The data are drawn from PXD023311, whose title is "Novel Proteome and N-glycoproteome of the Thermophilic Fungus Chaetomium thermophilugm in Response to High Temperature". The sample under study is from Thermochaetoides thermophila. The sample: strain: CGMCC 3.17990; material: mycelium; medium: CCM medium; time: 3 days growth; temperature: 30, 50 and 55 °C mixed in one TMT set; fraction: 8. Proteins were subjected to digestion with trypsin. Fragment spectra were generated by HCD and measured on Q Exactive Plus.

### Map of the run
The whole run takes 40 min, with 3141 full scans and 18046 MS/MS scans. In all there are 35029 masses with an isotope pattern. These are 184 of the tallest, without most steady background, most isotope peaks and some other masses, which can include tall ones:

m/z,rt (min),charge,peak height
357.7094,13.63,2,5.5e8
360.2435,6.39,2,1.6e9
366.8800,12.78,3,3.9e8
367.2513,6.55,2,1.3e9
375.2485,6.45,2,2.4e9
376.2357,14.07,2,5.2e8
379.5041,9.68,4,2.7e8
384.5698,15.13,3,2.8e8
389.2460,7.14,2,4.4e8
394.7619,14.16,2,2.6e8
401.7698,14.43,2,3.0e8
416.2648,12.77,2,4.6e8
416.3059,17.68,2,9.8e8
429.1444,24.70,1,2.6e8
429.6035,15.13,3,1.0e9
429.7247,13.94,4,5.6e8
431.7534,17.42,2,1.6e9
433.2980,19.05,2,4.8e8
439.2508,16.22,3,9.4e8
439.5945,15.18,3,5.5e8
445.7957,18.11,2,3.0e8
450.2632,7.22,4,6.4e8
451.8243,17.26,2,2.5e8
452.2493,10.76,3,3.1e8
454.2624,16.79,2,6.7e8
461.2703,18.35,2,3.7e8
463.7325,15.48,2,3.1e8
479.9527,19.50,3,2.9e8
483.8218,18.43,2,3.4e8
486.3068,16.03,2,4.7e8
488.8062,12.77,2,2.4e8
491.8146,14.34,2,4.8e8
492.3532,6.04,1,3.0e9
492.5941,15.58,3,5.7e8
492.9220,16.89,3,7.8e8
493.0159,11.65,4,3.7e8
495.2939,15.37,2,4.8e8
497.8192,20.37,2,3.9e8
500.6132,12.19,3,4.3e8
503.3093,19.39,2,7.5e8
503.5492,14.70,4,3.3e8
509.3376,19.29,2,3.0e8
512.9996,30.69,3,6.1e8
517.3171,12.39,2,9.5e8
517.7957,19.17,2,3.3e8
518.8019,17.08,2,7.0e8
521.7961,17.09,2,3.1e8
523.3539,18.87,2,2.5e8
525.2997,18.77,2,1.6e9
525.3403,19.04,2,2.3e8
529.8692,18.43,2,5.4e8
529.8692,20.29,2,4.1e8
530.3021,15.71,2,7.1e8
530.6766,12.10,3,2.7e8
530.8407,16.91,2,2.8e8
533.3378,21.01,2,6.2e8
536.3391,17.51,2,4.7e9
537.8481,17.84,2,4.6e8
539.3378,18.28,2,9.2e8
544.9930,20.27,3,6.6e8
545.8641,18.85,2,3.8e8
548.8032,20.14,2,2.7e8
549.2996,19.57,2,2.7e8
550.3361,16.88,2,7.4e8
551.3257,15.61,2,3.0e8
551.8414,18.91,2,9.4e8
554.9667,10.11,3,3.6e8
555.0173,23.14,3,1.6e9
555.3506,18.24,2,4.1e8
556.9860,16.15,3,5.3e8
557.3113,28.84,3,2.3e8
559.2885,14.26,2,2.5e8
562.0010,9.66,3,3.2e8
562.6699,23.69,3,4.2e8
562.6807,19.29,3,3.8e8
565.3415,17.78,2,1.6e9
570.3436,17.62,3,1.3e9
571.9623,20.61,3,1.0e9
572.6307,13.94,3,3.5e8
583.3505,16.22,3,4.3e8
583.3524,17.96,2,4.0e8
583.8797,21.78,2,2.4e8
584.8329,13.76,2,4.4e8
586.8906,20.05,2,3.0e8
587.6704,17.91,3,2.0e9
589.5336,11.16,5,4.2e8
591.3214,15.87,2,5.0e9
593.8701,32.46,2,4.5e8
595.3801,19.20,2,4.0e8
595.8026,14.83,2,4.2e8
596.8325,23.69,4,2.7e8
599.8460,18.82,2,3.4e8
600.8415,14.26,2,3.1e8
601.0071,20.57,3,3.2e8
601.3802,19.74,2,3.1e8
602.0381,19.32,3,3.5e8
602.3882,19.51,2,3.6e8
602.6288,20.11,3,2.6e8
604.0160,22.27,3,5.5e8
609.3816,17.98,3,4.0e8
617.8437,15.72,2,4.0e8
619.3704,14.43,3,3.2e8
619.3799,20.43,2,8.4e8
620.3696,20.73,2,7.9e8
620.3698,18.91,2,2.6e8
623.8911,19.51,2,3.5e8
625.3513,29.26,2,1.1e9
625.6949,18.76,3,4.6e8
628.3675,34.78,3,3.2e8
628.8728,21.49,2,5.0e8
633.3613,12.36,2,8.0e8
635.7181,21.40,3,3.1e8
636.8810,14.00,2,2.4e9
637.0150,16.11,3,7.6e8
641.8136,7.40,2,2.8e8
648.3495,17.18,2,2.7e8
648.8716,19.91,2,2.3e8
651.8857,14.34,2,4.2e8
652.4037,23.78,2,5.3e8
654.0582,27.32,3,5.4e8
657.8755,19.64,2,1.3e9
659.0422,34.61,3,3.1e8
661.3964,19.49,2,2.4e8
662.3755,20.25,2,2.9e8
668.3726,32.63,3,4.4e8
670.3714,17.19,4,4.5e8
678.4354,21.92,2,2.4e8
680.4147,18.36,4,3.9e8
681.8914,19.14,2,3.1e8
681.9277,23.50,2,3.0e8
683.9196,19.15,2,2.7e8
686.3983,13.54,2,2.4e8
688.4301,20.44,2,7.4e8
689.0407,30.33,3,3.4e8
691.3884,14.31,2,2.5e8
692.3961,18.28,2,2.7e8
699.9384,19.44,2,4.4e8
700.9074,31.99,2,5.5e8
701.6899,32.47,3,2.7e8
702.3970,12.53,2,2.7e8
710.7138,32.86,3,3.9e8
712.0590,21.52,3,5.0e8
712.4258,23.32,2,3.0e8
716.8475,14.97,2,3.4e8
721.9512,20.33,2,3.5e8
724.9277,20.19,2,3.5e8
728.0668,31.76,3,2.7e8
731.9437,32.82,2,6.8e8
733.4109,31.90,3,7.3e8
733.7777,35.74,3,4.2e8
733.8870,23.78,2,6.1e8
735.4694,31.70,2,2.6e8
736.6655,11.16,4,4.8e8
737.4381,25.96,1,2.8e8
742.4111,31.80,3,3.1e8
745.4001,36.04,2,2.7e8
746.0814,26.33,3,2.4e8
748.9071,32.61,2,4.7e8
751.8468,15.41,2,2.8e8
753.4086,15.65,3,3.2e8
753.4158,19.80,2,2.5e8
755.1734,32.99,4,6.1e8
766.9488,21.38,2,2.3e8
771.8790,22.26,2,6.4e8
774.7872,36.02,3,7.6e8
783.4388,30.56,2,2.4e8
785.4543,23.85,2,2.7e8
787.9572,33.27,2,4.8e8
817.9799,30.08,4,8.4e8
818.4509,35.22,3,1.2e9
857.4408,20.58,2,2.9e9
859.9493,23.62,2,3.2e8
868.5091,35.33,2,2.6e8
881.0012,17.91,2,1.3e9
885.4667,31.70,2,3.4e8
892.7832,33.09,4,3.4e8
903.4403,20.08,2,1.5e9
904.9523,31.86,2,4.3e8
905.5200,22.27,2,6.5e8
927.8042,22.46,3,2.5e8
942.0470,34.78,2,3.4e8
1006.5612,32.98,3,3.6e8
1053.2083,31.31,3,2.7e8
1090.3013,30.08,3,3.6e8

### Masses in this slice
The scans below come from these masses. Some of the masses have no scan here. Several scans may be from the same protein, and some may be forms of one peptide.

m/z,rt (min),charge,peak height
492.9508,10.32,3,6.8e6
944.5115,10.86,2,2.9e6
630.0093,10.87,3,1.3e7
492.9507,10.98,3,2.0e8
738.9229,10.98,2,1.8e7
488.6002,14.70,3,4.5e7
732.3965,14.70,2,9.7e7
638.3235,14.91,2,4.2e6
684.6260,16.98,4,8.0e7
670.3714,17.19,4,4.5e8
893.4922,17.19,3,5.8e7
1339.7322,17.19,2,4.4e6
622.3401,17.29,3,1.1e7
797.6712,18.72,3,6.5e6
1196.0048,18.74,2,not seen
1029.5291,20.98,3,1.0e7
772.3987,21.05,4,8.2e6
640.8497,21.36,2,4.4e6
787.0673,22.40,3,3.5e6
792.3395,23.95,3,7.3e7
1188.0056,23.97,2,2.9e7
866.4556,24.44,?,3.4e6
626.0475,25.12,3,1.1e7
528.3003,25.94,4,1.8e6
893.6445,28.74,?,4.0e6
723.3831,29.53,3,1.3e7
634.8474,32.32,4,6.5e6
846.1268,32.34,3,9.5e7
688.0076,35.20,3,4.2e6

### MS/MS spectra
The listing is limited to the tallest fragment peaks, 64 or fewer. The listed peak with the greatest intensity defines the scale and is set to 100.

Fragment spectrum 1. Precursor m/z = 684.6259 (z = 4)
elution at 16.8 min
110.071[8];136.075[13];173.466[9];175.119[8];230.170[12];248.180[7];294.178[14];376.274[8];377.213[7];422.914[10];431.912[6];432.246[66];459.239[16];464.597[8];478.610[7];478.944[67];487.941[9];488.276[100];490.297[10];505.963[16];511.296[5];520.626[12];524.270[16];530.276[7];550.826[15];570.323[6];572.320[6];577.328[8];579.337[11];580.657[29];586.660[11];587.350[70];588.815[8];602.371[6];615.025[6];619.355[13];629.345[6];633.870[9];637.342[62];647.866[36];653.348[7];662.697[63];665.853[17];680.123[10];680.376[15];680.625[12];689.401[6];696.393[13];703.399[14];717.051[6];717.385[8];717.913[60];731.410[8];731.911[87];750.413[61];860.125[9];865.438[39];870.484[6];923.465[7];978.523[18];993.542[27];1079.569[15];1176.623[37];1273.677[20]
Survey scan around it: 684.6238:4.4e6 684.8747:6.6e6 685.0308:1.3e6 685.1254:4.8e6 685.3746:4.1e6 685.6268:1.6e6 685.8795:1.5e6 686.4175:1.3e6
Proposed peptide: (+229.16)-NDAVNK(+229.16)H(+57.02)PAPPTIDYPLTTR [75%]
Source protein: Uncharacterized protein (CTHT_0013550, G0S1G8, Chaetomium thermophilum), if the peptide is right
Marked peaks: 175.12 (y1), 377.21 (y3), 490.30 (y4), 587.35 (y5), 294.18 (y5 2+), 750.41 (y6), 865.44 (y7), 978.52 (y8), 1079.57 (y9), 1176.62 (y10), 588.82 (y10 2+), 1273.68 (y11), 637.34 (y11 2+), 459.24 (b2), 530.28 (b3), 629.35 (b4), 550.83 (b6 2+), 647.87 (b7 2+), 432.25 (b7 3+), 696.39 (b8 2+), 464.60 (b8 3+), 731.91 (b9 2+), 488.28 (b9 3+), 520.63 (b10 3+), 586.66 (b12 3+), 993.54 (b14 2+), 662.70 (b14 3+), 717.05 (b15 3+), 570.32 (y5-NH3), 870.48 (b12-H2O 2+), 680.12 (precursor-H2O 4+), 680.38 (precursor-NH3 4+), 524.27 (int(PPTID)), 110.07 (imm H), 136.08 (imm Y), 230.17 (whole tag), 680.63 (precursor-NH3 4+ M+1), 717.39 (b15 3+ M+1)

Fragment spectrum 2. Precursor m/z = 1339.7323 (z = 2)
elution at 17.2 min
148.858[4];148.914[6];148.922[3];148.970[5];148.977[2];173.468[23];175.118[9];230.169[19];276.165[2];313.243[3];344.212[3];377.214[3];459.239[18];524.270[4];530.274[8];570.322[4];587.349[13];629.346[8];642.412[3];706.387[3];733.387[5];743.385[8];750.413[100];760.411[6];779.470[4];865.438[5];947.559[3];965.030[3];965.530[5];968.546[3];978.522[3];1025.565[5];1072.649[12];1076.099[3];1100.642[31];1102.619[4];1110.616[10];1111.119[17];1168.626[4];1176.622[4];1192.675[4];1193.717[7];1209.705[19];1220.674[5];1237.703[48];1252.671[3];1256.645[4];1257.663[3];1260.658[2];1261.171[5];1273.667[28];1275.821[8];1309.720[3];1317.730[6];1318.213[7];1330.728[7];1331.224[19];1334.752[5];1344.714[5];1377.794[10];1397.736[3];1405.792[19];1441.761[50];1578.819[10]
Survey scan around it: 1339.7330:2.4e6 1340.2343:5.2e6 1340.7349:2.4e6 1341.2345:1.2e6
Proposed peptide: (+229.16)-NDAVNK(+229.16)HPAPPTIDYPLTTR [99%]
Source protein: Uncharacterized protein (CTHT_0013550, G0S1G8, Chaetomium thermophilum)
Marked peaks: 175.12 (y1), 276.17 (y2), 377.21 (y3), 587.35 (y5), 750.41 (y6), 865.44 (y7), 978.52 (y8), 1176.62 (y10), 1273.67 (y11), 1344.71 (y12), 1441.76 (y13), 1578.82 (y14), 968.55 (y15 2+), 1025.57 (y16 2+), 1110.62 (y18 2+), 344.21 (b1), 459.24 (b2), 530.27 (b3), 629.35 (b4), 743.39 (b5), 1100.64 (b6), 1237.70 (b7), 1334.75 (b8), 1405.79 (b9), 965.03 (b14 2+), 1252.67 (b19 2+), 570.32 (y5-NH3), 733.39 (y6-NH3), 1256.65 (y11-NH3), 1220.67 (b7-NH3), 1317.73 (b8-NH3), 1072.65 (a6), 1209.71 (a7), 1377.79 (a9), 1330.73 (precursor-H2O 2+), 1331.22 (precursor-NH3 2+), 524.27 (int(PPTID)), 642.41 (int(AVNK(+229.16))), 230.17 (whole tag), 965.53 (b14 2+ M+1), 1111.12 (y18 2+ M+1)

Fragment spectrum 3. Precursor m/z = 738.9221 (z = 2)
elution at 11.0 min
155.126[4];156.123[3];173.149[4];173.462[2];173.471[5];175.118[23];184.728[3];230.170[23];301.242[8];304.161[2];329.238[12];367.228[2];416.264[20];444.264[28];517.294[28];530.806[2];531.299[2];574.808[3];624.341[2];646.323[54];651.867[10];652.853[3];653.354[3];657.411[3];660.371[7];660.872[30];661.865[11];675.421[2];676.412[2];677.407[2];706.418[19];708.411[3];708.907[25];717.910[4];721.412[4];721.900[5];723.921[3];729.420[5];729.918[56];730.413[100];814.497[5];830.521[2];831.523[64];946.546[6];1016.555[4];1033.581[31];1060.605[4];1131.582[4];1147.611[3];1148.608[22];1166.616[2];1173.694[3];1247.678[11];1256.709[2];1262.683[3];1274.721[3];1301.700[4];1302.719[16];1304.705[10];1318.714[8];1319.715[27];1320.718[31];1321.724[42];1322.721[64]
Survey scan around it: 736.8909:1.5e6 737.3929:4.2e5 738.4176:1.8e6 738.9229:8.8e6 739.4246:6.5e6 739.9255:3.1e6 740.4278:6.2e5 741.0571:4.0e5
Proposed peptide: (+229.16)-VDSDGK(+229.16)IER [99%]
Source protein: 40S ribosomal protein S27a-like protein (CTHT_0018840, G0S2X5, Chaetomium thermophilum)
Marked peaks: 175.12 (y1), 304.16 (y2), 831.52 (y5), 416.26 (y5 2+), 946.55 (y6), 1033.58 (y7), 517.29 (y7 2+), 1148.61 (y8), 574.81 (y8 2+), 329.24 (b1), 444.26 (b2), 531.30 (b3), 646.32 (b4), 1060.61 (b6), 530.81 (b6 2+), 1173.69 (b7), 1302.72 (b8), 651.87 (b8 2+), 814.50 (y5-NH3), 1016.56 (y7-NH3), 1131.58 (y8-NH3), 301.24 (a1), 729.92 (precursor-H2O 2+), 730.41 (precursor-NH3 2+), 657.41 (int(GK(+229.16)IE)), 230.17 (whole tag)

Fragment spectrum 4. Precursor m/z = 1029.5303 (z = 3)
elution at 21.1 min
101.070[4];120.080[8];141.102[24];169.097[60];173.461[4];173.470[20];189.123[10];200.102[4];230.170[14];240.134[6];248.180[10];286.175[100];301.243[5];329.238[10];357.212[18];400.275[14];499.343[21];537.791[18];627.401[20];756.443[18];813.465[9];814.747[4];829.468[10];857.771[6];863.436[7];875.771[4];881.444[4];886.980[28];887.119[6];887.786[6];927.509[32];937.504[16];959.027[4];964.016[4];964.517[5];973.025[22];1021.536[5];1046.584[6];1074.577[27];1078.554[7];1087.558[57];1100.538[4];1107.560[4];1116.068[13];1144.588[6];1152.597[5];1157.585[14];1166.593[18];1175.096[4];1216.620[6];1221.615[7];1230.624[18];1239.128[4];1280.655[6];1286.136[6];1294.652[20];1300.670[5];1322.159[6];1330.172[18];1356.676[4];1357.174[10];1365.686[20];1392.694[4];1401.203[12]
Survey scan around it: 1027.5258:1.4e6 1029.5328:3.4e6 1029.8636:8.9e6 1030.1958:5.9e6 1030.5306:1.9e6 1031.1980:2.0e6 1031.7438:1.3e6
Proposed peptide: (+229.16)-VAVQEGNFPEK(+229.16)DTANN(+0.98)GTQQAAAPAV [90%]; else (+229.16)-VAVQEGNFPEK(+229.16)DTAN(+0.98)NGTQQAAAPAV [10%]
Source protein: Uncharacterized protein (CTHT_0013550, G0S1G8, Chaetomium thermophilum)
Marked peaks (best match): 189.12 (y2), 286.18 (y3), 357.21 (y4), 329.24 (b1), 400.28 (b2), 499.34 (b3), 627.40 (b4), 756.44 (b5), 813.47 (b6), 927.51 (b7), 1074.58 (b8), 1300.67 (b10), 829.47 (b11 2+), 886.98 (b12 2+), 937.50 (b13 2+), 973.03 (b14 2+), 1087.56 (b16 2+), 1116.07 (b17 2+), 1166.59 (b18 2+), 1230.62 (b19 2+), 1294.65 (b20 2+), 1330.17 (b21 2+), 1365.69 (b22 2+), 1401.20 (b23 2+), 964.02 (b14-H2O 2+), 964.52 (b14-NH3 2+), 1021.54 (b15-NH3 2+), 1078.55 (b16-H2O 2+), 1107.56 (b17-NH3 2+), 1157.59 (b18-H2O 2+), 1221.62 (b19-H2O 2+), 1286.14 (b20-NH3 2+), 1356.68 (b22-H2O 2+), 1357.17 (b22-NH3 2+), 1392.69 (b23-NH3 2+), 301.24 (a1), 1046.58 (a8), 141.10 (int(AP-CO)), 169.10 (int(AP)), 200.10 (int(QA)), 240.13 (int(AAP)), 101.07 (imm Q), 120.08 (imm F), 230.17 (whole tag)

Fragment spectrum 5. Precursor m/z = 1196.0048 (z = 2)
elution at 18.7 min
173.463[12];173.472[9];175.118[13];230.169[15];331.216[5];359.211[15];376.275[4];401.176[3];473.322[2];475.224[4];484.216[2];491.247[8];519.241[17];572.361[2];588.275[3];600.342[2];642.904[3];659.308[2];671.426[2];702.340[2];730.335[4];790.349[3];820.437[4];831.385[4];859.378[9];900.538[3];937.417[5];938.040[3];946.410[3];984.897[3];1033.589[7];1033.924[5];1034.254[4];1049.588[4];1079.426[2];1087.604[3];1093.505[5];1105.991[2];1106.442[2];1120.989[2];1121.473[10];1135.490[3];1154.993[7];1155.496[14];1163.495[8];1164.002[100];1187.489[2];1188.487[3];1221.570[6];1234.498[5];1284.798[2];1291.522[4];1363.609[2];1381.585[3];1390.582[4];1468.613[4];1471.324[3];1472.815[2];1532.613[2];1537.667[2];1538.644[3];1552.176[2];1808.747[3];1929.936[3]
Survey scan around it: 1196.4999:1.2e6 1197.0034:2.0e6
Proposed peptide: (+229.16)-EC(+57.02)PNESC(+57.02)GAGVFMASM(+15.99)QDR [55%]; else (+229.16)-EC(+57.02)PNESC(+57.02)GAGVFM(+15.99)ASMQDR [45%]
Source protein: 40S ribosomal protein S27a-like protein (CTHT_0018840, G0S2X5, Chaetomium thermophilum)
Marked peaks (best match): 175.12 (y1), 1532.61 (y14), 359.21 (b1), 519.24 (b2), 730.34 (b4), 859.38 (b5), 946.41 (b6), 1106.44 (b7), 1234.50 (b9), 1291.52 (b10), 1390.58 (b11), 1537.67 (b12), 401.18 (y3-NH3), 588.28 (y5-CH4SO), 659.31 (y6-CH4SO), 790.35 (y7-CH4SO), 937.42 (y8-CH4SO), 1093.51 (y10-CH4SO), 1221.57 (y12-CH4SO), 1381.59 (y13-CH4SO), 1808.75 (b15-H2O), 331.22 (a1), 491.25 (a2), 702.34 (a4), 831.39 (a5), 1164.00 (precursor-CH4SO 2+), 1187.49 (precursor-NH3 2+), 230.17 (whole tag)

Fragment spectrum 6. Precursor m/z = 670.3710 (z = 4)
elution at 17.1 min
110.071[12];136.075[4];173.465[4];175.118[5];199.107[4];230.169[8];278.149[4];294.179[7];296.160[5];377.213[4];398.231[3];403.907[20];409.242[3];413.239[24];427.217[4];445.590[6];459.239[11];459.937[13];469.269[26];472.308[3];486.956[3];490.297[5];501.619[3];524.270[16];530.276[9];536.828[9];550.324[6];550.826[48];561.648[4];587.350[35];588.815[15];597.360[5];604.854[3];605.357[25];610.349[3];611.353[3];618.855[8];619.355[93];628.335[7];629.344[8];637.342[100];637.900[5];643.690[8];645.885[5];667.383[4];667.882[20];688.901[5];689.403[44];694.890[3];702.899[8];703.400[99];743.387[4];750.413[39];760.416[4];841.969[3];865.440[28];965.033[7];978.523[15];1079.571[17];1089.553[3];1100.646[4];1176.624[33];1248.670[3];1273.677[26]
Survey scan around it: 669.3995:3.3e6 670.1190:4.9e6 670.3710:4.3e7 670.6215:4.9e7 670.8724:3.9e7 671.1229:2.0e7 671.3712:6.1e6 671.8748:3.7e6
Same neutral mass as scan 2, in a different charge state and at about the same time. The peaks in common include scan 2's y1, y3, y5, y6, y7, y8, y10 and y11.
Proposed peptide: (+229.16)-NDAVNK(+229.16)HPAPPTIDYPLTTR [99%]
Source protein: Uncharacterized protein (CTHT_0013550, G0S1G8, Chaetomium thermophilum)
Marked peaks: 175.12 (y1), 377.21 (y3), 490.30 (y4), 587.35 (y5), 294.18 (y5 2+), 750.41 (y6), 865.44 (y7), 978.52 (y8), 1079.57 (y9), 1176.62 (y10), 588.82 (y10 2+), 1273.68 (y11), 637.34 (y11 2+), 459.24 (b2), 530.28 (b3), 629.34 (b4), 743.39 (b5), 1100.65 (b6), 550.83 (b6 2+), 619.36 (b7 2+), 413.24 (b7 3+), 667.88 (b8 2+), 445.59 (b8 3+), 703.40 (b9 2+), 469.27 (b9 3+), 501.62 (b10 3+), 965.03 (b14 2+), 643.69 (b14 3+), 628.34 (y11-H2O 2+), 610.35 (b7-H2O 2+), 694.89 (b9-NH3 2+), 841.97 (b12-H2O 2+), 199.11 (int(PT)), 278.15 (int(PPT-H2O)), 296.16 (int(PPT)), 409.24 (int(PPTI)), 427.22 (int(PTID)), 472.31 (int(NK(+229.16))), 524.27 (int(PPTID)), 110.07 (imm H), 136.08 (imm Y), 230.17 (whole tag)

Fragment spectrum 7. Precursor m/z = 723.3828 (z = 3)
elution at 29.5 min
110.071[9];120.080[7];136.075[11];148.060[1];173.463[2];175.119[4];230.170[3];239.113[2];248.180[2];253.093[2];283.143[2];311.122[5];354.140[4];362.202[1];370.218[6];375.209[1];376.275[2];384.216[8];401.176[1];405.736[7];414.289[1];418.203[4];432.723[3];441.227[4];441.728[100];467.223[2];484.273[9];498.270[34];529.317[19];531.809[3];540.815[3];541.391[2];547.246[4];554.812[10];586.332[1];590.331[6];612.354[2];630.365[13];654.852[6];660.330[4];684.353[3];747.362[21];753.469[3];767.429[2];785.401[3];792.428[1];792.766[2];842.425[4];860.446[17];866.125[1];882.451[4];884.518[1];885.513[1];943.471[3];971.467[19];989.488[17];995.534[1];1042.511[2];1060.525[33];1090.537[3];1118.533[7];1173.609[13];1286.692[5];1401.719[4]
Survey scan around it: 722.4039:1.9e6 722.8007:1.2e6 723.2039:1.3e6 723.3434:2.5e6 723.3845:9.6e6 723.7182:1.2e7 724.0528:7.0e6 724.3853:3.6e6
Proposed peptide: (+229.16)-LADTHDLLAEISLENER [99%]
Source protein: Tetratricopeptide SHNi-TPR domain-containing protein (CTHT_0062470, G0SE53, Chaetomium thermophilum)
Marked peaks: 175.12 (y1), 418.20 (y3), 547.25 (y4), 660.33 (y5), 747.36 (y6), 860.45 (y7), 989.49 (y8), 1060.53 (y9), 1173.61 (y10), 1286.69 (y11), 1401.72 (y12), 414.29 (b2), 529.32 (b3), 630.37 (b4), 767.43 (b5), 384.22 (b5 2+), 882.45 (b6), 441.73 (b6 2+), 995.53 (b7), 498.27 (b7 2+), 554.81 (b8 2+), 590.33 (b9 2+), 654.85 (b10 2+), 401.18 (y3-NH3), 1042.51 (y9-H2O), 612.35 (b4-H2O), 375.21 (b5-H2O 2+), 432.72 (b6-H2O 2+), 239.11 (int(TH)), 253.09 (int(HD)), 354.14 (int(DTH)), 467.22 (int(THDL)), 110.07 (imm H), 230.17 (whole tag)

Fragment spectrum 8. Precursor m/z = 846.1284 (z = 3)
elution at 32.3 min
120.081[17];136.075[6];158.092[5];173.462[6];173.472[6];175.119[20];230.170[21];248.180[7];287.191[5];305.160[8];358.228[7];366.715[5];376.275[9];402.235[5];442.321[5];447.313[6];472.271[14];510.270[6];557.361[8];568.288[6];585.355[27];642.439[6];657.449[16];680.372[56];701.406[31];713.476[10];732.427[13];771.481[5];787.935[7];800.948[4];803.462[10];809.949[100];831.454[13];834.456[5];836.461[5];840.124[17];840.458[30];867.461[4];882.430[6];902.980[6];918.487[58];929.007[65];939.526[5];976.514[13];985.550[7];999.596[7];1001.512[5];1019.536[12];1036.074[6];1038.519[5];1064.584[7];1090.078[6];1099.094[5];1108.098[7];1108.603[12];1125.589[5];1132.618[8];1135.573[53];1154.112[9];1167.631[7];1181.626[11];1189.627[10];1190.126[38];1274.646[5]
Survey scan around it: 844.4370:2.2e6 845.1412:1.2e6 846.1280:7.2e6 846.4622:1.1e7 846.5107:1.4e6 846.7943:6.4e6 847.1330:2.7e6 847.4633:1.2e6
Proposed peptide: (+229.16)-GANIFADTLLRPGVSDLTGSFR [99%]
Source protein: Dolichol-phosphate mannosyltransferase subunit 1 (CTHT_0030470, G0S3S5, Chaetomium thermophilum)
Marked peaks: 175.12 (y1), 680.37 (y6), 882.43 (y8), 1038.52 (y10), 1135.57 (y11), 568.29 (y11 2+), 809.95 (y15 2+), 867.46 (y16 2+), 902.98 (y17 2+), 976.51 (y18 2+), 1090.08 (y20 2+), 1125.59 (y21 2+), 287.19 (b1), 358.23 (b2), 472.27 (b3), 585.36 (b4), 732.43 (b5), 803.46 (b6), 918.49 (b7), 1019.54 (b8), 1132.62 (b9), 701.41 (b11 2+), 929.01 (b16 2+), 985.55 (b17 2+), 1036.07 (b18 2+), 1064.58 (b19 2+), 1108.10 (b20 2+), 1181.63 (b21 2+), 158.09 (y1-NH3), 305.16 (y2-NH3), 1274.65 (y12-NH3), 800.95 (y15-H2O 2+), 1099.09 (b20-H2O 2+), 557.36 (a4), 840.12 (precursor-H2O 3+), 840.46 (precursor-NH3 3+), 120.08 (imm F), 230.17 (whole tag), 1108.60 (b20 2+ M+1)

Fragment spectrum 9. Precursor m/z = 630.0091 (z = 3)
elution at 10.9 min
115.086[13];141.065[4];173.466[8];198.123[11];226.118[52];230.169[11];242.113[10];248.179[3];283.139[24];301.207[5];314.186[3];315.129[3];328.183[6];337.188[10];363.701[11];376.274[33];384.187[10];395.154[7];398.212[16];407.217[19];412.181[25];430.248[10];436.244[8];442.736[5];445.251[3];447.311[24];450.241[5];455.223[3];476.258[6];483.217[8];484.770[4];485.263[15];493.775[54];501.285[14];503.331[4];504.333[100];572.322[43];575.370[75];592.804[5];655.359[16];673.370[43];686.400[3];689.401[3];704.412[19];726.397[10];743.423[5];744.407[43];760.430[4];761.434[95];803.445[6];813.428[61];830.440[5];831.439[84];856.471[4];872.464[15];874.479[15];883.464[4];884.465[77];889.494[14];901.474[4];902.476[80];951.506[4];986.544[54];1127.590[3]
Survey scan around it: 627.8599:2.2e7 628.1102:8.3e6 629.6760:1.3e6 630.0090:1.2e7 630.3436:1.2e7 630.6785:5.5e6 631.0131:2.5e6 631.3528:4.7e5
Proposed peptide: (+229.16)-AEAATASAPQGEAGAK(+229.16) [99%]
Source protein: Uncharacterized protein (CTHT_0004720, G0RXY4, Chaetomium thermophilum)
Marked peaks: 376.27 (y1), 447.31 (y2), 504.33 (y3), 575.37 (y4), 704.41 (y5), 761.43 (y6), 889.49 (y7), 445.25 (y7 2+), 986.54 (y8), 493.78 (y8 2+), 301.21 (b1), 430.25 (b2), 501.29 (b3), 572.32 (b4), 673.37 (b5), 744.41 (b6), 831.44 (b7), 902.48 (b8), 1127.59 (b10), 686.40 (y5-H2O), 743.42 (y6-H2O), 872.46 (y7-NH3), 436.24 (y7-H2O 2+), 484.77 (y8-H2O 2+), 485.26 (y8-NH3 2+), 655.36 (b5-H2O), 726.40 (b6-H2O), 813.43 (b7-H2O), 884.47 (b8-H2O), 803.45 (a7), 874.48 (a8), 198.12 (int(PQ-CO)), 226.12 (int(PQ)), 283.14 (int(PQG)), 315.13 (int(QGE)), 384.19 (int(SAPQ)), 412.18 (int(PQGE)), 483.22 (int(PQGEA)), 230.17 (whole tag)

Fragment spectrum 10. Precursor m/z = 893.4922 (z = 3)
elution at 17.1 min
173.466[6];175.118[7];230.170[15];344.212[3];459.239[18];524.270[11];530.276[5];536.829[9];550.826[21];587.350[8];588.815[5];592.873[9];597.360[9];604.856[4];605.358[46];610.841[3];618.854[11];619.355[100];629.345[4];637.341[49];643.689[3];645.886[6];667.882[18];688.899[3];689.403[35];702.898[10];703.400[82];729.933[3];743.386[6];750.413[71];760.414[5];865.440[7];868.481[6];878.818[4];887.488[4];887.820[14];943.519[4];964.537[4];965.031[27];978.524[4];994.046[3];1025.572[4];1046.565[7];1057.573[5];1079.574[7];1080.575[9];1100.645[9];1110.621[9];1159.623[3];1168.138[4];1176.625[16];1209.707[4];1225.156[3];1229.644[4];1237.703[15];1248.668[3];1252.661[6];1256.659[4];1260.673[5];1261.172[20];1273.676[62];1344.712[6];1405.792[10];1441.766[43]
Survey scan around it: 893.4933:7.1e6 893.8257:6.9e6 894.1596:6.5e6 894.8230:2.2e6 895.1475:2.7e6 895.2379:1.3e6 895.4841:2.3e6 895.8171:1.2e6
Same neutral mass as scan 6, in a different charge state and at about the same time. Shared peaks include scan 6's y6, y7, y8, y9, y10, y10 2+, y11 and y11 2+.
Proposed peptide: (+229.16)-NDAVNK(+229.16)HPAPPTIDYPLTTR [99%]
Source protein: Uncharacterized protein (CTHT_0013550, G0S1G8, Chaetomium thermophilum)
Marked peaks: 175.12 (y1), 587.35 (y5), 750.41 (y6), 865.44 (y7), 978.52 (y8), 1079.57 (y9), 1176.63 (y10), 588.82 (y10 2+), 1273.68 (y11), 637.34 (y11 2+), 1344.71 (y12), 1441.77 (y13), 1025.57 (y16 2+), 1110.62 (y18 2+), 1168.14 (y19 2+), 344.21 (b1), 459.24 (b2), 530.28 (b3), 629.35 (b4), 743.39 (b5), 1100.65 (b6), 550.83 (b6 2+), 1237.70 (b7), 619.36 (b7 2+), 667.88 (b8 2+), 1405.79 (b9), 703.40 (b9 2+), 965.03 (b14 2+), 1046.57 (b15 2+), 1256.66 (y11-NH3), 1159.62 (y19-NH3 2+), 610.84 (b7-NH3 2+), 1209.71 (a7), 887.49 (precursor-H2O 3+), 887.82 (precursor-NH3 3+), 524.27 (int(PPTID)), 230.17 (whole tag), 1080.58 (y9 M+1)

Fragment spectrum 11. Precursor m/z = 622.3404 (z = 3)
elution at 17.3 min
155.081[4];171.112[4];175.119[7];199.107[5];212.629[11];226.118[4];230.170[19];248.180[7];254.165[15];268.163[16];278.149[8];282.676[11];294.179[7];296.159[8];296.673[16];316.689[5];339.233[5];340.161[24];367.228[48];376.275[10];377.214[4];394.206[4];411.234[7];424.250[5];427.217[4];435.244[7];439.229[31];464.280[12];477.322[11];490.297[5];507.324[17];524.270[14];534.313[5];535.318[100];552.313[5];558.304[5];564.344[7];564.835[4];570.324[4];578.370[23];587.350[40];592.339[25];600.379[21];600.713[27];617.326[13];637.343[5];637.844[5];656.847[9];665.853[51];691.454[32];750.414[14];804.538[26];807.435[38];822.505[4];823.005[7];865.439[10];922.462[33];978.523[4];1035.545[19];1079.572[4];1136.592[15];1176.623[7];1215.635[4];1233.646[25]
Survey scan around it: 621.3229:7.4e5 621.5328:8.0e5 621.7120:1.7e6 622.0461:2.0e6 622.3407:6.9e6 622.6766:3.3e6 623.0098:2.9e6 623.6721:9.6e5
Against scan 2, the neutral mass is about 813.45 Da lighter. The peaks in common include scan 2's y1, y3, y5 and y6. Moved by the same mass, divided by the ion's charge: that scan's b14 2+ to 558.30 (b8 2+ here).
Proposed peptide: (+229.16)-HPAPPTID(+57.02)YPLTTR [75%]
Source protein: Uncharacterized protein (CTHT_0013550, G0S1G8, Chaetomium thermophilum), if the peptide is right
Marked peaks: 175.12 (y1), 377.21 (y3), 490.30 (y4), 587.35 (y5), 294.18 (y5 2+), 750.41 (y6), 922.46 (y7), 1035.55 (y8), 1136.59 (y9), 1233.65 (y10), 617.33 (y10 2+), 665.85 (y11 2+), 367.23 (b1), 464.28 (b2), 535.32 (b3), 268.16 (b3 2+), 316.69 (b4 2+), 558.30 (b8 2+), 570.32 (y5-NH3), 1215.64 (y10-H2O), 656.85 (y11-H2O 2+), 339.23 (a1), 507.32 (a3), 171.11 (int(PT-CO)), 199.11 (int(PT)), 278.15 (int(PPT-H2O)), 296.16 (int(PPT)), 230.17 (whole tag)

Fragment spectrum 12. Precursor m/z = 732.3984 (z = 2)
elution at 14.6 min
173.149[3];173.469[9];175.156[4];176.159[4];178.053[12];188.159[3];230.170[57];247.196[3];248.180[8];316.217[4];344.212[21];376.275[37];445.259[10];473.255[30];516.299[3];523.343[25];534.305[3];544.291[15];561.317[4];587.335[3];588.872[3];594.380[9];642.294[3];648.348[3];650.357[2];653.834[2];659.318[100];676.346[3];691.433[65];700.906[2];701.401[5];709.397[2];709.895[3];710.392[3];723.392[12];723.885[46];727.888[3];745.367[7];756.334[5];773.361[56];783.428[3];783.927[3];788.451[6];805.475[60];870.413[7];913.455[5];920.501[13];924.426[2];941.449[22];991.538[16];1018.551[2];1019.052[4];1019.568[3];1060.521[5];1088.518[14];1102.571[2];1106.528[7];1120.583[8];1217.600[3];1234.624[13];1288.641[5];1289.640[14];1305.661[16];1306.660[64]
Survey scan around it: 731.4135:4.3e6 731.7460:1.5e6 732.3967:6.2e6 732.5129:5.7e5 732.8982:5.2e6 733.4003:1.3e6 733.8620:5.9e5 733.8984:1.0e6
Proposed peptide: (+229.16)-NEADNPAFK(+229.16) [99%]
Source protein: S-adenosyl-L-methionine-dependent methyltransferase (CTHT_0029470, G0S859, Chaetomium thermophilum)
Marked peaks: 376.28 (y1), 523.34 (y2), 594.38 (y3), 691.43 (y4), 805.48 (y5), 920.50 (y6), 991.54 (y7), 1120.58 (y8), 344.21 (b1), 473.26 (b2), 544.29 (b3), 659.32 (b4), 773.36 (b5), 870.41 (b6), 941.45 (b7), 1088.52 (b8), 788.45 (y5-NH3), 1102.57 (y8-H2O), 642.29 (b4-NH3), 756.33 (b5-NH3), 924.43 (b7-NH3), 316.22 (a1), 445.26 (a2), 516.30 (a3), 745.37 (a5), 913.46 (a7), 1060.52 (a8), 723.39 (precursor-H2O 2+), 723.89 (precursor-NH3 2+), 230.17 (whole tag)

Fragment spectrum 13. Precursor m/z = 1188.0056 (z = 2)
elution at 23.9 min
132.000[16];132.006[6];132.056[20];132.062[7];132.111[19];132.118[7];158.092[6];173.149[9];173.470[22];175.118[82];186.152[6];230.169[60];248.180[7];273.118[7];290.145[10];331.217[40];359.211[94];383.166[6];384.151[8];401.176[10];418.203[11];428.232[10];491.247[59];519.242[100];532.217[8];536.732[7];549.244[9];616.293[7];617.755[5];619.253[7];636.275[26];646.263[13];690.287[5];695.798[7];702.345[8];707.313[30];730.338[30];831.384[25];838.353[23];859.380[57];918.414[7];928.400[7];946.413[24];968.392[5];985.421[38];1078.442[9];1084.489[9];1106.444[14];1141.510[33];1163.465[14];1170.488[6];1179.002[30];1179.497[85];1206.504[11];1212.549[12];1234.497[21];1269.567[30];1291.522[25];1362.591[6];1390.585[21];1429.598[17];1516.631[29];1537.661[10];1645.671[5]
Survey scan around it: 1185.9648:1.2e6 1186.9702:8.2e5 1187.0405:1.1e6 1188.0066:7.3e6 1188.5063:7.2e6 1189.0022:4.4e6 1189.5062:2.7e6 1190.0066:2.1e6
Proposed peptide: (+229.16)-EC(+57.02)PNESC(+57.02)GAGVFMASMQDR [99%]
Source protein: 40S ribosomal protein S27a-like protein (CTHT_0018840, G0S2X5, Chaetomium thermophilum)
Marked peaks: 175.12 (y1), 290.15 (y2), 418.20 (y3), 549.24 (y4), 636.28 (y5), 707.31 (y6), 838.35 (y7), 985.42 (y8), 1084.49 (y9), 1141.51 (y10), 1212.55 (y11), 1269.57 (y12), 1429.60 (y13), 1516.63 (y14), 1645.67 (y15), 359.21 (b1), 519.24 (b2), 616.29 (b3), 730.34 (b4), 859.38 (b5), 946.41 (b6), 1106.44 (b7), 1163.47 (b8), 1234.50 (b9), 1291.52 (b10), 1390.59 (b11), 1537.66 (b12), 158.09 (y1-NH3), 273.12 (y2-NH3), 401.18 (y3-NH3), 532.22 (y4-NH3), 619.25 (y5-NH3), 690.29 (y6-NH3), 968.39 (y8-NH3), 928.40 (b6-H2O), 331.22 (a1), 491.25 (a2), 702.35 (a4), 831.38 (a5), 918.41 (a6), 1078.44 (a7), 1206.50 (a9), 1362.59 (a11), 1179.00 (precursor-H2O 2+), 1179.50 (precursor-NH3 2+), 230.17 (whole tag)

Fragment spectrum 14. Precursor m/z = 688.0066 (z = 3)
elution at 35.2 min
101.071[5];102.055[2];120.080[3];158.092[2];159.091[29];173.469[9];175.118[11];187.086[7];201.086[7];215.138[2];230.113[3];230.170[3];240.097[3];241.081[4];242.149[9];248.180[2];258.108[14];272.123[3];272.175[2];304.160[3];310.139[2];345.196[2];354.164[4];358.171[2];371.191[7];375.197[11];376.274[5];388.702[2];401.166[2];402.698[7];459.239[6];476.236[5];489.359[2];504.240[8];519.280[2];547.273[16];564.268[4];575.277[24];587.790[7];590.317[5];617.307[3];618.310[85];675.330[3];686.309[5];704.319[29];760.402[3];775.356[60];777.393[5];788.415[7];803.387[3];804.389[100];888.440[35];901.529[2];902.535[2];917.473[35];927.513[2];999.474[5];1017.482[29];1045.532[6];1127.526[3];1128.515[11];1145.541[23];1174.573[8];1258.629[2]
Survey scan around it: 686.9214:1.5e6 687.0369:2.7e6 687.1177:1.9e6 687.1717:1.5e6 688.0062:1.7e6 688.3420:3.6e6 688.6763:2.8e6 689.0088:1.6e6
Proposed peptide: (+229.16)-DMAAWIQELAEAEAER [99%]
Source protein: UDENN FLCN/SMCR8-type domain-containing protein (CTHT_0016230, G0S274, Chaetomium thermophilum)
Marked peaks: 175.12 (y1), 304.16 (y2), 375.20 (y3), 504.24 (y4), 575.28 (y5), 704.32 (y6), 775.36 (y7), 888.44 (y8), 1017.48 (y9), 1145.54 (y10), 1258.63 (y11), 345.20 (b1), 476.24 (b2), 547.27 (b3), 618.31 (b4), 804.39 (b5), 917.47 (b6), 1045.53 (b7), 1174.57 (b8), 158.09 (y1-NH3), 358.17 (y3-NH3), 686.31 (y6-H2O), 999.47 (y9-H2O), 1127.53 (y10-H2O), 1128.52 (y10-NH3), 564.27 (y10-H2O 2+), 519.28 (a3), 590.32 (a4), 201.09 (int(AE)), 230.11 (int(QE-CO)), 240.10 (int(QE-H2O)), 242.15 (int(IQ)), 258.11 (int(QE)), 272.12 (int(AEA)), 371.19 (int(IQE)), 401.17 (int(AEAE)), 101.07 (imm Q), 102.06 (imm E), 159.09 (imm W), 230.17 (whole tag)

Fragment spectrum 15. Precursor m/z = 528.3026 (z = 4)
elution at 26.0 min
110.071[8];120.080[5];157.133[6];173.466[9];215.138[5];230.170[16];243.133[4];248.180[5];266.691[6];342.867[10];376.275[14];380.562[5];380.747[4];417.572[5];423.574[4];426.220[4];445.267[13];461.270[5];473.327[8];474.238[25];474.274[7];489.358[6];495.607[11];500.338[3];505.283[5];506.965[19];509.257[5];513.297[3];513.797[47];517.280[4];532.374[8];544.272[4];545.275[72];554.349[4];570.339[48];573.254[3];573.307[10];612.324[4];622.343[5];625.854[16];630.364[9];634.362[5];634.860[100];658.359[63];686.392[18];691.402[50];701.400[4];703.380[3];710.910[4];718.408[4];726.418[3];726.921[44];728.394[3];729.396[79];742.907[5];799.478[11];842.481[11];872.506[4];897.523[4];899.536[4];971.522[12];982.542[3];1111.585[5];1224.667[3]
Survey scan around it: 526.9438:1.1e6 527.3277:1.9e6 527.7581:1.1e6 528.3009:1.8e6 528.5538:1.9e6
Proposed peptide: (+229.16)-EDALAIEIHELDRK(+229.16) [99%]
Source protein: Integral membrane protein (CTHT_0037360, G0S7X7, Chaetomium thermophilum)
Marked peaks: 376.28 (y1), 532.37 (y2), 266.69 (y2 2+), 380.75 (y4 2+), 445.27 (y5 2+), 513.80 (y6 2+), 342.87 (y6 3+), 570.34 (y7 2+), 380.56 (y7 3+), 634.86 (y8 2+), 423.57 (y8 3+), 691.40 (y9 2+), 461.27 (y9 3+), 726.92 (y10 2+), 474.24 (b2), 545.28 (b3), 658.36 (b4), 729.40 (b5), 842.48 (b6), 971.52 (b7), 872.51 (y5-NH3), 505.28 (y6-NH3 2+), 625.85 (y8-H2O 2+), 718.41 (y10-NH3 2+), 517.28 (a3), 630.36 (a4), 701.40 (a5), 215.14 (int(IE-CO)), 243.13 (int(IE)), 110.07 (imm H), 230.17 (whole tag)

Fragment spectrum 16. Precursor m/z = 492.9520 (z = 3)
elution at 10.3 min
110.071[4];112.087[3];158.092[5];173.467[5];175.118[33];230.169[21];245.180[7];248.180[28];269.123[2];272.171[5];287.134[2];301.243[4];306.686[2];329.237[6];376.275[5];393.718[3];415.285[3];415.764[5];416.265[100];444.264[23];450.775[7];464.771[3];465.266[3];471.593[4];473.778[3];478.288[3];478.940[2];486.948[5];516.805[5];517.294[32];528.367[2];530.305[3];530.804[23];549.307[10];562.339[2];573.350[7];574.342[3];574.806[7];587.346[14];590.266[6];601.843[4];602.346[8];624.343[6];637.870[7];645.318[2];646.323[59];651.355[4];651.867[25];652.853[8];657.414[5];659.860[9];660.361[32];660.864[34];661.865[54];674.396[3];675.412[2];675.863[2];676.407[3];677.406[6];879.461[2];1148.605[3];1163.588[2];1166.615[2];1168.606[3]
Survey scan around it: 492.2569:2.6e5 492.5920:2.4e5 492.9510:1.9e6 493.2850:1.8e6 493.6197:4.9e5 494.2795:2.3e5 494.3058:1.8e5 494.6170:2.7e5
The same neutral mass as scan 3, in a different charge state. Recurring here: that scan's b4, b6 2+, b8 2+, y1, y5 2+, y7 2+, y8 and y8 2+.
Proposed peptide: (+229.16)-VDSDGK(+229.16)IER [99%]
Source protein: 40S ribosomal protein S27a-like protein (CTHT_0018840, G0S2X5, Chaetomium thermophilum)
Marked peaks: 175.12 (y1), 416.27 (y5 2+), 473.78 (y6 2+), 517.29 (y7 2+), 1148.61 (y8), 574.81 (y8 2+), 329.24 (b1), 444.26 (b2), 646.32 (b4), 530.80 (b6 2+), 587.35 (b7 2+), 651.87 (b8 2+), 158.09 (y1-NH3), 287.13 (y2-NH3), 464.77 (y6-H2O 2+), 465.27 (y6-NH3 2+), 301.24 (a1), 486.95 (precursor-H2O 3+), 415.29 (int(GK(+229.16))), 528.37 (int(GK(+229.16)I)), 657.41 (int(GK(+229.16)IE)), 112.09 (imm R-NH3), 230.17 (whole tag)

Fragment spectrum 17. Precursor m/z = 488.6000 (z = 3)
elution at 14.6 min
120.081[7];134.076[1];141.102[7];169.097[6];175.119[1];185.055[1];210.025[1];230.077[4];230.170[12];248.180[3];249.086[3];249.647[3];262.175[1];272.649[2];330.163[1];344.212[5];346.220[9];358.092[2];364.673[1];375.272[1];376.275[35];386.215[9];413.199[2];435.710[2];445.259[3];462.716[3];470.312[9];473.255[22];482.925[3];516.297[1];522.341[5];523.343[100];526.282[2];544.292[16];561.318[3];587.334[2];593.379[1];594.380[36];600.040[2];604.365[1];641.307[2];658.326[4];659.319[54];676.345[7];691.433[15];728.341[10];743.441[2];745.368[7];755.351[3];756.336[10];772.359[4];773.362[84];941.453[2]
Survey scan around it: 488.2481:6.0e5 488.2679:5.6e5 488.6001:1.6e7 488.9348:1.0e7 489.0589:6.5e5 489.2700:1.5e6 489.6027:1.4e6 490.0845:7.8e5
Same neutral mass as scan 12, in a different charge state and at about the same time. Shared peaks include scan 12's b3, b4, b5, b7, y1, y2, y3 and y4.
Proposed peptide: (+229.16)-NEADNPAFK(+229.16) [99%]
Source protein: S-adenosyl-L-methionine-dependent methyltransferase (CTHT_0029470, G0S859, Chaetomium thermophilum)
Marked peaks: 376.28 (y1), 523.34 (y2), 262.18 (y2 2+), 594.38 (y3), 691.43 (y4), 346.22 (y4 2+), 344.21 (b1), 473.26 (b2), 544.29 (b3), 659.32 (b4), 773.36 (b5), 941.45 (b7), 526.28 (b3-H2O), 641.31 (b4-H2O), 755.35 (b5-H2O), 756.34 (b5-NH3), 445.26 (a2), 516.30 (a3), 745.37 (a5), 482.93 (precursor-NH3 3+), 141.10 (int(PA-CO)), 169.10 (int(PA)), 230.08 (int(DN)), 120.08 (imm F), 230.17 (whole tag)

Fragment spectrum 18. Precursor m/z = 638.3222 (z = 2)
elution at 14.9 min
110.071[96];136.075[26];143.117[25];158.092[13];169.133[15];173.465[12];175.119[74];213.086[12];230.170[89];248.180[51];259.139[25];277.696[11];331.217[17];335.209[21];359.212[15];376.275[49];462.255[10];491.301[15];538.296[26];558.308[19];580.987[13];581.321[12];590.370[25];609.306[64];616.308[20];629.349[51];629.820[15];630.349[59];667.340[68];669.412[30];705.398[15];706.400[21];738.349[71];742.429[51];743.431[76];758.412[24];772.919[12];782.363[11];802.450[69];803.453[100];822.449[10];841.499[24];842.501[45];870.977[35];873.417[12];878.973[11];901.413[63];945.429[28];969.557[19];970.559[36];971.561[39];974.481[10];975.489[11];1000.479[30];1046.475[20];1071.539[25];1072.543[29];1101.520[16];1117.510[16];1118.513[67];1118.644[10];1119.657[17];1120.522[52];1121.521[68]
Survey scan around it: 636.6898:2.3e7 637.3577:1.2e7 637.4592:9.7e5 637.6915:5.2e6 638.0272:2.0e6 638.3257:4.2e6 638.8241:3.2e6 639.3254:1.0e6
Proposed peptide: (+229.16)-TYDEYVTR [99%]
Source protein: UDENN FLCN/SMCR8-type domain-containing protein (CTHT_0016230, G0S274, Chaetomium thermophilum)
Marked peaks: 175.12 (y1), 538.30 (y4), 667.34 (y5), 782.36 (y6), 945.43 (y7), 331.22 (b1), 609.31 (b3), 738.35 (b4), 901.41 (b5), 1000.48 (b6), 1101.52 (b7), 158.09 (y1-NH3), 259.14 (y2-NH3), 873.42 (a5), 136.08 (imm Y), 230.17 (whole tag)

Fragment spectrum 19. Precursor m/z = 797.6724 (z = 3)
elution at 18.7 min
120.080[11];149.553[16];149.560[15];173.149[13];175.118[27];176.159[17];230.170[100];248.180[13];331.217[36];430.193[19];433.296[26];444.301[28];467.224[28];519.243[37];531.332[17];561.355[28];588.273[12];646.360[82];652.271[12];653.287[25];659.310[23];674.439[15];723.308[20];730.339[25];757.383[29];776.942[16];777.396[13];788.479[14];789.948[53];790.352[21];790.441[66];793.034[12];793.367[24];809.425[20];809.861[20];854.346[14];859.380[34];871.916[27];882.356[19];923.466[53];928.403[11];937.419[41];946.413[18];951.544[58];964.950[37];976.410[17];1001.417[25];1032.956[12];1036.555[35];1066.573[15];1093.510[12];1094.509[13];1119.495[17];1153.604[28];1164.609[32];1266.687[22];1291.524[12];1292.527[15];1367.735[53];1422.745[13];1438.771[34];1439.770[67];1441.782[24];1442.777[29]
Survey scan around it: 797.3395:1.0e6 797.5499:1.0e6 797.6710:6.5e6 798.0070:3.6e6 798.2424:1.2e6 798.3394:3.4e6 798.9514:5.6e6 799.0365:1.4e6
Relative to scan 13, the neutral mass is about 16.00 Da heavier. Recurring here: scan 13's b2, b4, b5, b6, b10 and y1. Shifted by that mass: scan 13's y5 to 652.27, y6 to 723.31, y7 to 854.35, y8 to 1001.42.
Proposed peptide: (+229.16)-EC(+57.02)PNESC(+57.02)GAGVFMASM(+15.99)QDR [99%]
Source protein: 40S ribosomal protein S27a-like protein (CTHT_0018840, G0S2X5, Chaetomium thermophilum)
Marked peaks: 175.12 (y1), 652.27 (y5), 723.31 (y6), 854.35 (y7), 1001.42 (y8), 519.24 (b2), 730.34 (b4), 859.38 (b5), 946.41 (b6), 1291.52 (b10), 588.27 (y5-CH4SO), 659.31 (y6-CH4SO), 790.35 (y7-CH4SO), 937.42 (y8-CH4SO), 1093.51 (y10-CH4SO), 928.40 (b6-H2O), 331.22 (a1), 120.08 (imm F), 230.17 (whole tag), 1094.51 (y10-CH4SO M+1), 1292.53 (b10 M+1)

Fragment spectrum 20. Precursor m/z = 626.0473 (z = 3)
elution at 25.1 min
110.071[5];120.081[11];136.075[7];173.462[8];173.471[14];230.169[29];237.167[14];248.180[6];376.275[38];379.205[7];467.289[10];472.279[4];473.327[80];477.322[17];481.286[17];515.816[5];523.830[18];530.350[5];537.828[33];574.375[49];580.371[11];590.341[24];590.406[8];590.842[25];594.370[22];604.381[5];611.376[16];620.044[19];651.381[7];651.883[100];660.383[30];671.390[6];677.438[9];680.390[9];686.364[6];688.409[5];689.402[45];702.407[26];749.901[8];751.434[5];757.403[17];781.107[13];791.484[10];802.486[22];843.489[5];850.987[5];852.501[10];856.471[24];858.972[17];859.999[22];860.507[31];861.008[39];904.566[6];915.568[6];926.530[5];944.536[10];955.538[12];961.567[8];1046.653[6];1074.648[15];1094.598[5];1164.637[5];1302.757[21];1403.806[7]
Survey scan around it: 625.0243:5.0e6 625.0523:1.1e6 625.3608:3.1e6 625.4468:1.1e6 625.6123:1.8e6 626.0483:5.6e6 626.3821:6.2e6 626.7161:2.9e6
Proposed peptide: (+229.16)-TRPLYTLLDTPK(+229.16) [99%]
Source protein: histone deacetylase (CTHT_0055570, G0SC17, Chaetomium thermophilum)
Marked peaks: 376.28 (y1), 473.33 (y2), 237.17 (y2 2+), 574.38 (y3), 689.40 (y4), 802.49 (y5), 915.57 (y6), 590.34 (y8 2+), 961.57 (b6), 481.29 (b6 2+), 1074.65 (b7), 537.83 (b7 2+), 594.37 (b8 2+), 1302.76 (b9), 651.88 (b9 2+), 1403.81 (b10), 702.41 (b10 2+), 671.39 (y4-H2O), 843.49 (b5-NH3), 944.54 (b6-NH3), 472.28 (b6-H2O 2+), 1046.65 (a7), 620.04 (precursor-H2O 3+), 136.08 (imm Y), 230.17 (whole tag), 590.84 (y8 2+ M+1)

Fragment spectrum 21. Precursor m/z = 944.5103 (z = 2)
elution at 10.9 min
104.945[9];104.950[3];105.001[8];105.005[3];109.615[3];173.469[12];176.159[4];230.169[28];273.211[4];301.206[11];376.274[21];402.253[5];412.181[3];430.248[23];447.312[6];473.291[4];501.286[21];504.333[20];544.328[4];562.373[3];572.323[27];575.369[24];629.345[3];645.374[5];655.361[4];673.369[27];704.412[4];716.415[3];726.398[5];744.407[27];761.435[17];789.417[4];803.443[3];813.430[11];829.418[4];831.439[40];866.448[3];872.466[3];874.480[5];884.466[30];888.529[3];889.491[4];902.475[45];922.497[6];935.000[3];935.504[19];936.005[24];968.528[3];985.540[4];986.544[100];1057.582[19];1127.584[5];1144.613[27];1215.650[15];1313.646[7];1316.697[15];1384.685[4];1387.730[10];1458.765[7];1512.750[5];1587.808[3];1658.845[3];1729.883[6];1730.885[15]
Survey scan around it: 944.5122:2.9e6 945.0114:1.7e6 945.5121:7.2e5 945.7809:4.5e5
Same neutral mass as scan 9, at another charge and at about the same time. Recurring here: scan 9's y1, y2, y3, y4, y5, y6, y7 and y8.
Proposed peptide: (+229.16)-AEAATASAPQGEAGAK(+229.16) [99%]
Source protein: Uncharacterized protein (CTHT_0004720, G0RXY4, Chaetomium thermophilum)
Marked peaks: 376.27 (y1), 447.31 (y2), 504.33 (y3), 575.37 (y4), 704.41 (y5), 761.44 (y6), 889.49 (y7), 986.54 (y8), 1057.58 (y9), 1144.61 (y10), 1215.65 (y11), 1316.70 (y12), 1387.73 (y13), 1458.77 (y14), 1587.81 (y15), 301.21 (b1), 430.25 (b2), 501.29 (b3), 572.32 (b4), 673.37 (b5), 744.41 (b6), 831.44 (b7), 902.48 (b8), 1127.58 (b10), 1313.65 (b12), 1384.69 (b13), 1512.75 (b15), 872.47 (y7-NH3), 968.53 (y8-H2O), 655.36 (b5-H2O), 726.40 (b6-H2O), 813.43 (b7-H2O), 884.47 (b8-H2O), 273.21 (a1), 402.25 (a2), 473.29 (a3), 544.33 (a4), 645.37 (a5), 716.42 (a6), 803.44 (a7), 874.48 (a8), 935.50 (precursor-H2O 2+), 936.01 (precursor-NH3 2+), 412.18 (int(PQGE)), 230.17 (whole tag)

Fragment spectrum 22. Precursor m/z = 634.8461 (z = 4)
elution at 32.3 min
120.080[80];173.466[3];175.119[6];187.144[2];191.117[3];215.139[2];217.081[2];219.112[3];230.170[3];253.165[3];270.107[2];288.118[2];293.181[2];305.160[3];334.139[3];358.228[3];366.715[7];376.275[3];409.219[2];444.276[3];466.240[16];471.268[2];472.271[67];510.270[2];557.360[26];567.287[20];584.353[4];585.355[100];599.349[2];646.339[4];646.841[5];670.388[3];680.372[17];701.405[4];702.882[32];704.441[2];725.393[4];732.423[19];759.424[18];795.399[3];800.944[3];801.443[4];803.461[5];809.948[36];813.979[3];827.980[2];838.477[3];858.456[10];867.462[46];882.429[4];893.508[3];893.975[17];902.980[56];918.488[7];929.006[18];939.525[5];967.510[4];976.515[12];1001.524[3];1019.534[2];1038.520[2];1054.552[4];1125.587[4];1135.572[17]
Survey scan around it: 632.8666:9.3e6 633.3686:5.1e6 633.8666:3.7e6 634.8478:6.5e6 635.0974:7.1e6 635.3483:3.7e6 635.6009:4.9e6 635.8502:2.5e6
The same neutral mass as scan 8, at another charge and at about the same time. Shared peaks include scan 8's y8, y10, y11, y15 2+, y16 2+, y17 2+, y18 2+ and y21 2+.
Proposed peptide: (+229.16)-GANIFADTLLRPGVSDLTGSFR [99%]
Source protein: Dolichol-phosphate mannosyltransferase subunit 1 (CTHT_0030470, G0S3S5, Chaetomium thermophilum)
Marked peaks: 175.12 (y1), 409.22 (y3), 466.24 (y4), 567.29 (y5), 680.37 (y6), 795.40 (y7), 882.43 (y8), 1038.52 (y10), 1135.57 (y11), 646.34 (y12 2+), 702.88 (y13 2+), 759.42 (y14 2+), 809.95 (y15 2+), 867.46 (y16 2+), 902.98 (y17 2+), 976.52 (y18 2+), 1125.59 (y21 2+), 358.23 (b2), 472.27 (b3), 585.36 (b4), 732.42 (b5), 803.46 (b6), 918.49 (b7), 1019.53 (b8), 701.41 (b11 2+), 827.98 (b14 2+), 929.01 (b16 2+), 305.16 (y2-NH3), 800.94 (y15-H2O 2+), 801.44 (y15-NH3 2+), 858.46 (y16-H2O 2+), 893.98 (y17-H2O 2+), 967.51 (y18-H2O 2+), 1001.52 (b8-H2O), 444.28 (a3), 557.36 (a4), 187.14 (int(TL-CO)), 191.12 (int(FA-CO)), 215.14 (int(TL)), 217.08 (int(DT)), 219.11 (int(FA)), 270.11 (int(ADT-H2O)), 288.12 (int(ADT)), 334.14 (int(FAD)), 120.08 (imm F), 230.17 (whole tag), 646.84 (y12 2+ M+1)

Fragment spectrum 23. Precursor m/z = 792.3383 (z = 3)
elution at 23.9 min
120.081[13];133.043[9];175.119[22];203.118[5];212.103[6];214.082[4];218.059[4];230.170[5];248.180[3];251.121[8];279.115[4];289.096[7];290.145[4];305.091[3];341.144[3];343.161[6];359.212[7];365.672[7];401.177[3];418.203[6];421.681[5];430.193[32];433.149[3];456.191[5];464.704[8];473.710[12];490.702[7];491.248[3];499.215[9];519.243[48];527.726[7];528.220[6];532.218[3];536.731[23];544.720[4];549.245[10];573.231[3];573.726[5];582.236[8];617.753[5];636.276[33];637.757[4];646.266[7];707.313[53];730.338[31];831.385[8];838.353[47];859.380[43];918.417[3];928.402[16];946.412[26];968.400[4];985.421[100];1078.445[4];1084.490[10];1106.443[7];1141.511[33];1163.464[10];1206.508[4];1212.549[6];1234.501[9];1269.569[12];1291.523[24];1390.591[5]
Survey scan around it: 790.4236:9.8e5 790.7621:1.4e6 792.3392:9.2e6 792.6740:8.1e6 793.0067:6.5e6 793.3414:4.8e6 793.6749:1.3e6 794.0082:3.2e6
The same neutral mass as scan 13, at another charge and at about the same time. Shared peaks include scan 13's y5, y6, y7, y8, y9, y10, y11 and y12.
Proposed peptide: (+229.16)-EC(+57.02)PNESC(+57.02)GAGVFMASMQDR [99%]
Source protein: 40S ribosomal protein S27a-like protein (CTHT_0018840, G0S2X5, Chaetomium thermophilum)
Marked peaks: 175.12 (y1), 290.15 (y2), 418.20 (y3), 549.25 (y4), 636.28 (y5), 707.31 (y6), 838.35 (y7), 985.42 (y8), 1084.49 (y9), 1141.51 (y10), 1212.55 (y11), 1269.57 (y12), 359.21 (b1), 519.24 (b2), 730.34 (b4), 859.38 (b5), 946.41 (b6), 1106.44 (b7), 1163.46 (b8), 1234.50 (b9), 1291.52 (b10), 1390.59 (b11), 401.18 (y3-NH3), 532.22 (y4-NH3), 968.40 (y8-NH3), 928.40 (b6-H2O), 491.25 (a2), 831.39 (a5), 918.42 (a6), 1078.45 (a7), 1206.51 (a9), 212.10 (int(PN)), 218.06 (int(C(+57.02)G)), 251.12 (int(FM-CO)), 279.12 (int(FM)), 289.10 (int(C(+57.02)GA)), 305.09 (int(SC(+57.02)G)), 341.14 (int(PNE)), 120.08 (imm F), 133.04 (imm C(cam)), 230.17 (whole tag)

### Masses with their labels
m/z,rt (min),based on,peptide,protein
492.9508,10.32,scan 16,(+229.16)-VDSDGK(+229.16)IER,40S ribosomal protein S27a-like protein (G0S2X5)
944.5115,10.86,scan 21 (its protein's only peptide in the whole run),(+229.16)-AEAATASAPQGEAGAK(+229.16),Uncharacterized protein (G0RXY4) (rests on one peptide)
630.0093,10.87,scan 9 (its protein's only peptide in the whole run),(+229.16)-AEAATASAPQGEAGAK(+229.16),Uncharacterized protein (G0RXY4) (rests on one peptide)
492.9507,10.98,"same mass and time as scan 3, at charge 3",(+229.16)-VDSDGK(+229.16)IER,40S ribosomal protein S27a-like protein (G0S2X5)
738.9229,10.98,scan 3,(+229.16)-VDSDGK(+229.16)IER,40S ribosomal protein S27a-like protein (G0S2X5)
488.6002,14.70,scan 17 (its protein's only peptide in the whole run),(+229.16)-NEADNPAFK(+229.16),S-adenosyl-L-methionine-dependent methyltransferase (G0S859) (rests on one peptide)
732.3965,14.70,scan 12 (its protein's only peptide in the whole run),(+229.16)-NEADNPAFK(+229.16),S-adenosyl-L-methionine-dependent methyltransferase (G0S859) (rests on one peptide)
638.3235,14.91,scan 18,(+229.16)-TYDEYVTR,UDENN FLCN/SMCR8-type domain-containing protein (G0S274)
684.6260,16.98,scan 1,(+229.16)-NDAVNK(+229.16)H(+57.02)PAPPTIDYPLTTR (uncertain),"Uncharacterized protein (G0S1G8), if the peptide is right"
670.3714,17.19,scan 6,(+229.16)-NDAVNK(+229.16)HPAPPTIDYPLTTR,Uncharacterized protein (G0S1G8)
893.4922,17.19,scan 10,(+229.16)-NDAVNK(+229.16)HPAPPTIDYPLTTR,Uncharacterized protein (G0S1G8)
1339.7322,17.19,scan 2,(+229.16)-NDAVNK(+229.16)HPAPPTIDYPLTTR,Uncharacterized protein (G0S1G8)
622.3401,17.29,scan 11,(+229.16)-HPAPPTID(+57.02)YPLTTR (uncertain),"Uncharacterized protein (G0S1G8), if the peptide is right"
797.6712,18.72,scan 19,(+229.16)-EC(+57.02)PNESC(+57.02)GAGVFMASM(+15.99)QDR,40S ribosomal protein S27a-like protein (G0S2X5)
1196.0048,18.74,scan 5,(+229.16)-EC(+57.02)PNESC(+57.02)GAGVFMASM(+15.99)QDR (site uncertain),40S ribosomal protein S27a-like protein (G0S2X5)
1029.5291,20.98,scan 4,(+229.16)-VAVQEGNFPEK(+229.16)DTANN(+0.98)GTQQAAAPAV (site uncertain),Uncharacterized protein (G0S1G8)
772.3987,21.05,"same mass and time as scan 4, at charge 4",(+229.16)-VAVQEGNFPEK(+229.16)DTANN(+0.98)GTQQAAAPAV (site uncertain),Uncharacterized protein (G0S1G8)
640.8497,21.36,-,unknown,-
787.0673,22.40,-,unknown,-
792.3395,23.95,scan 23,(+229.16)-EC(+57.02)PNESC(+57.02)GAGVFMASMQDR,40S ribosomal protein S27a-like protein (G0S2X5)
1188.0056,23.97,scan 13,(+229.16)-EC(+57.02)PNESC(+57.02)GAGVFMASMQDR,40S ribosomal protein S27a-like protein (G0S2X5)
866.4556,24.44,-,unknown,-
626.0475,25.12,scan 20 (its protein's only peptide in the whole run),(+229.16)-TRPLYTLLDTPK(+229.16),histone deacetylase (G0SC17) (rests on one peptide)
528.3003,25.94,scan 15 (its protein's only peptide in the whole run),(+229.16)-EDALAIEIHELDRK(+229.16),Integral membrane protein (G0S7X7) (rests on one peptide)
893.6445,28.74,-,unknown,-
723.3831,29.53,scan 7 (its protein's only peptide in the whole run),(+229.16)-LADTHDLLAEISLENER,Tetratricopeptide SHNi-TPR domain-containing protein (G0SE53) (rests on one peptide)
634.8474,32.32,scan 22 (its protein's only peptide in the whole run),(+229.16)-GANIFADTLLRPGVSDLTGSFR,Dolichol-phosphate mannosyltransferase subunit 1 (G0S3S5) (rests on one peptide)
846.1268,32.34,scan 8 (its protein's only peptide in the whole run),(+229.16)-GANIFADTLLRPGVSDLTGSFR,Dolichol-phosphate mannosyltransferase subunit 1 (G0S3S5) (rests on one peptide)
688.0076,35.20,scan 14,(+229.16)-DMAAWIQELAEAEAER,UDENN FLCN/SMCR8-type domain-containing protein (G0S274)

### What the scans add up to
- Scans 2, 4, 6 and 10: 2 peptides of Uncharacterized protein (CTHT_0013550, G0S1G8, Chaetomium thermophilum). These scans cover residues 8-27 and 266-291 of its 291 residues. Scans 1 and 11 may belong here too.
- Scans 3, 5, 13, 16, 19 and 23: 2 peptides of 40S ribosomal protein S27a-like protein (CTHT_0018840, G0S2X5, Chaetomium thermophilum). These scans cover residues 108-116 and 120-138 of its 154 residues.
- Scans 14 and 18: 2 peptides of UDENN FLCN/SMCR8-type domain-containing protein (CTHT_0016230, G0S274, Chaetomium thermophilum). These scans cover residues 140-147 and 380-395 of its 508 residues.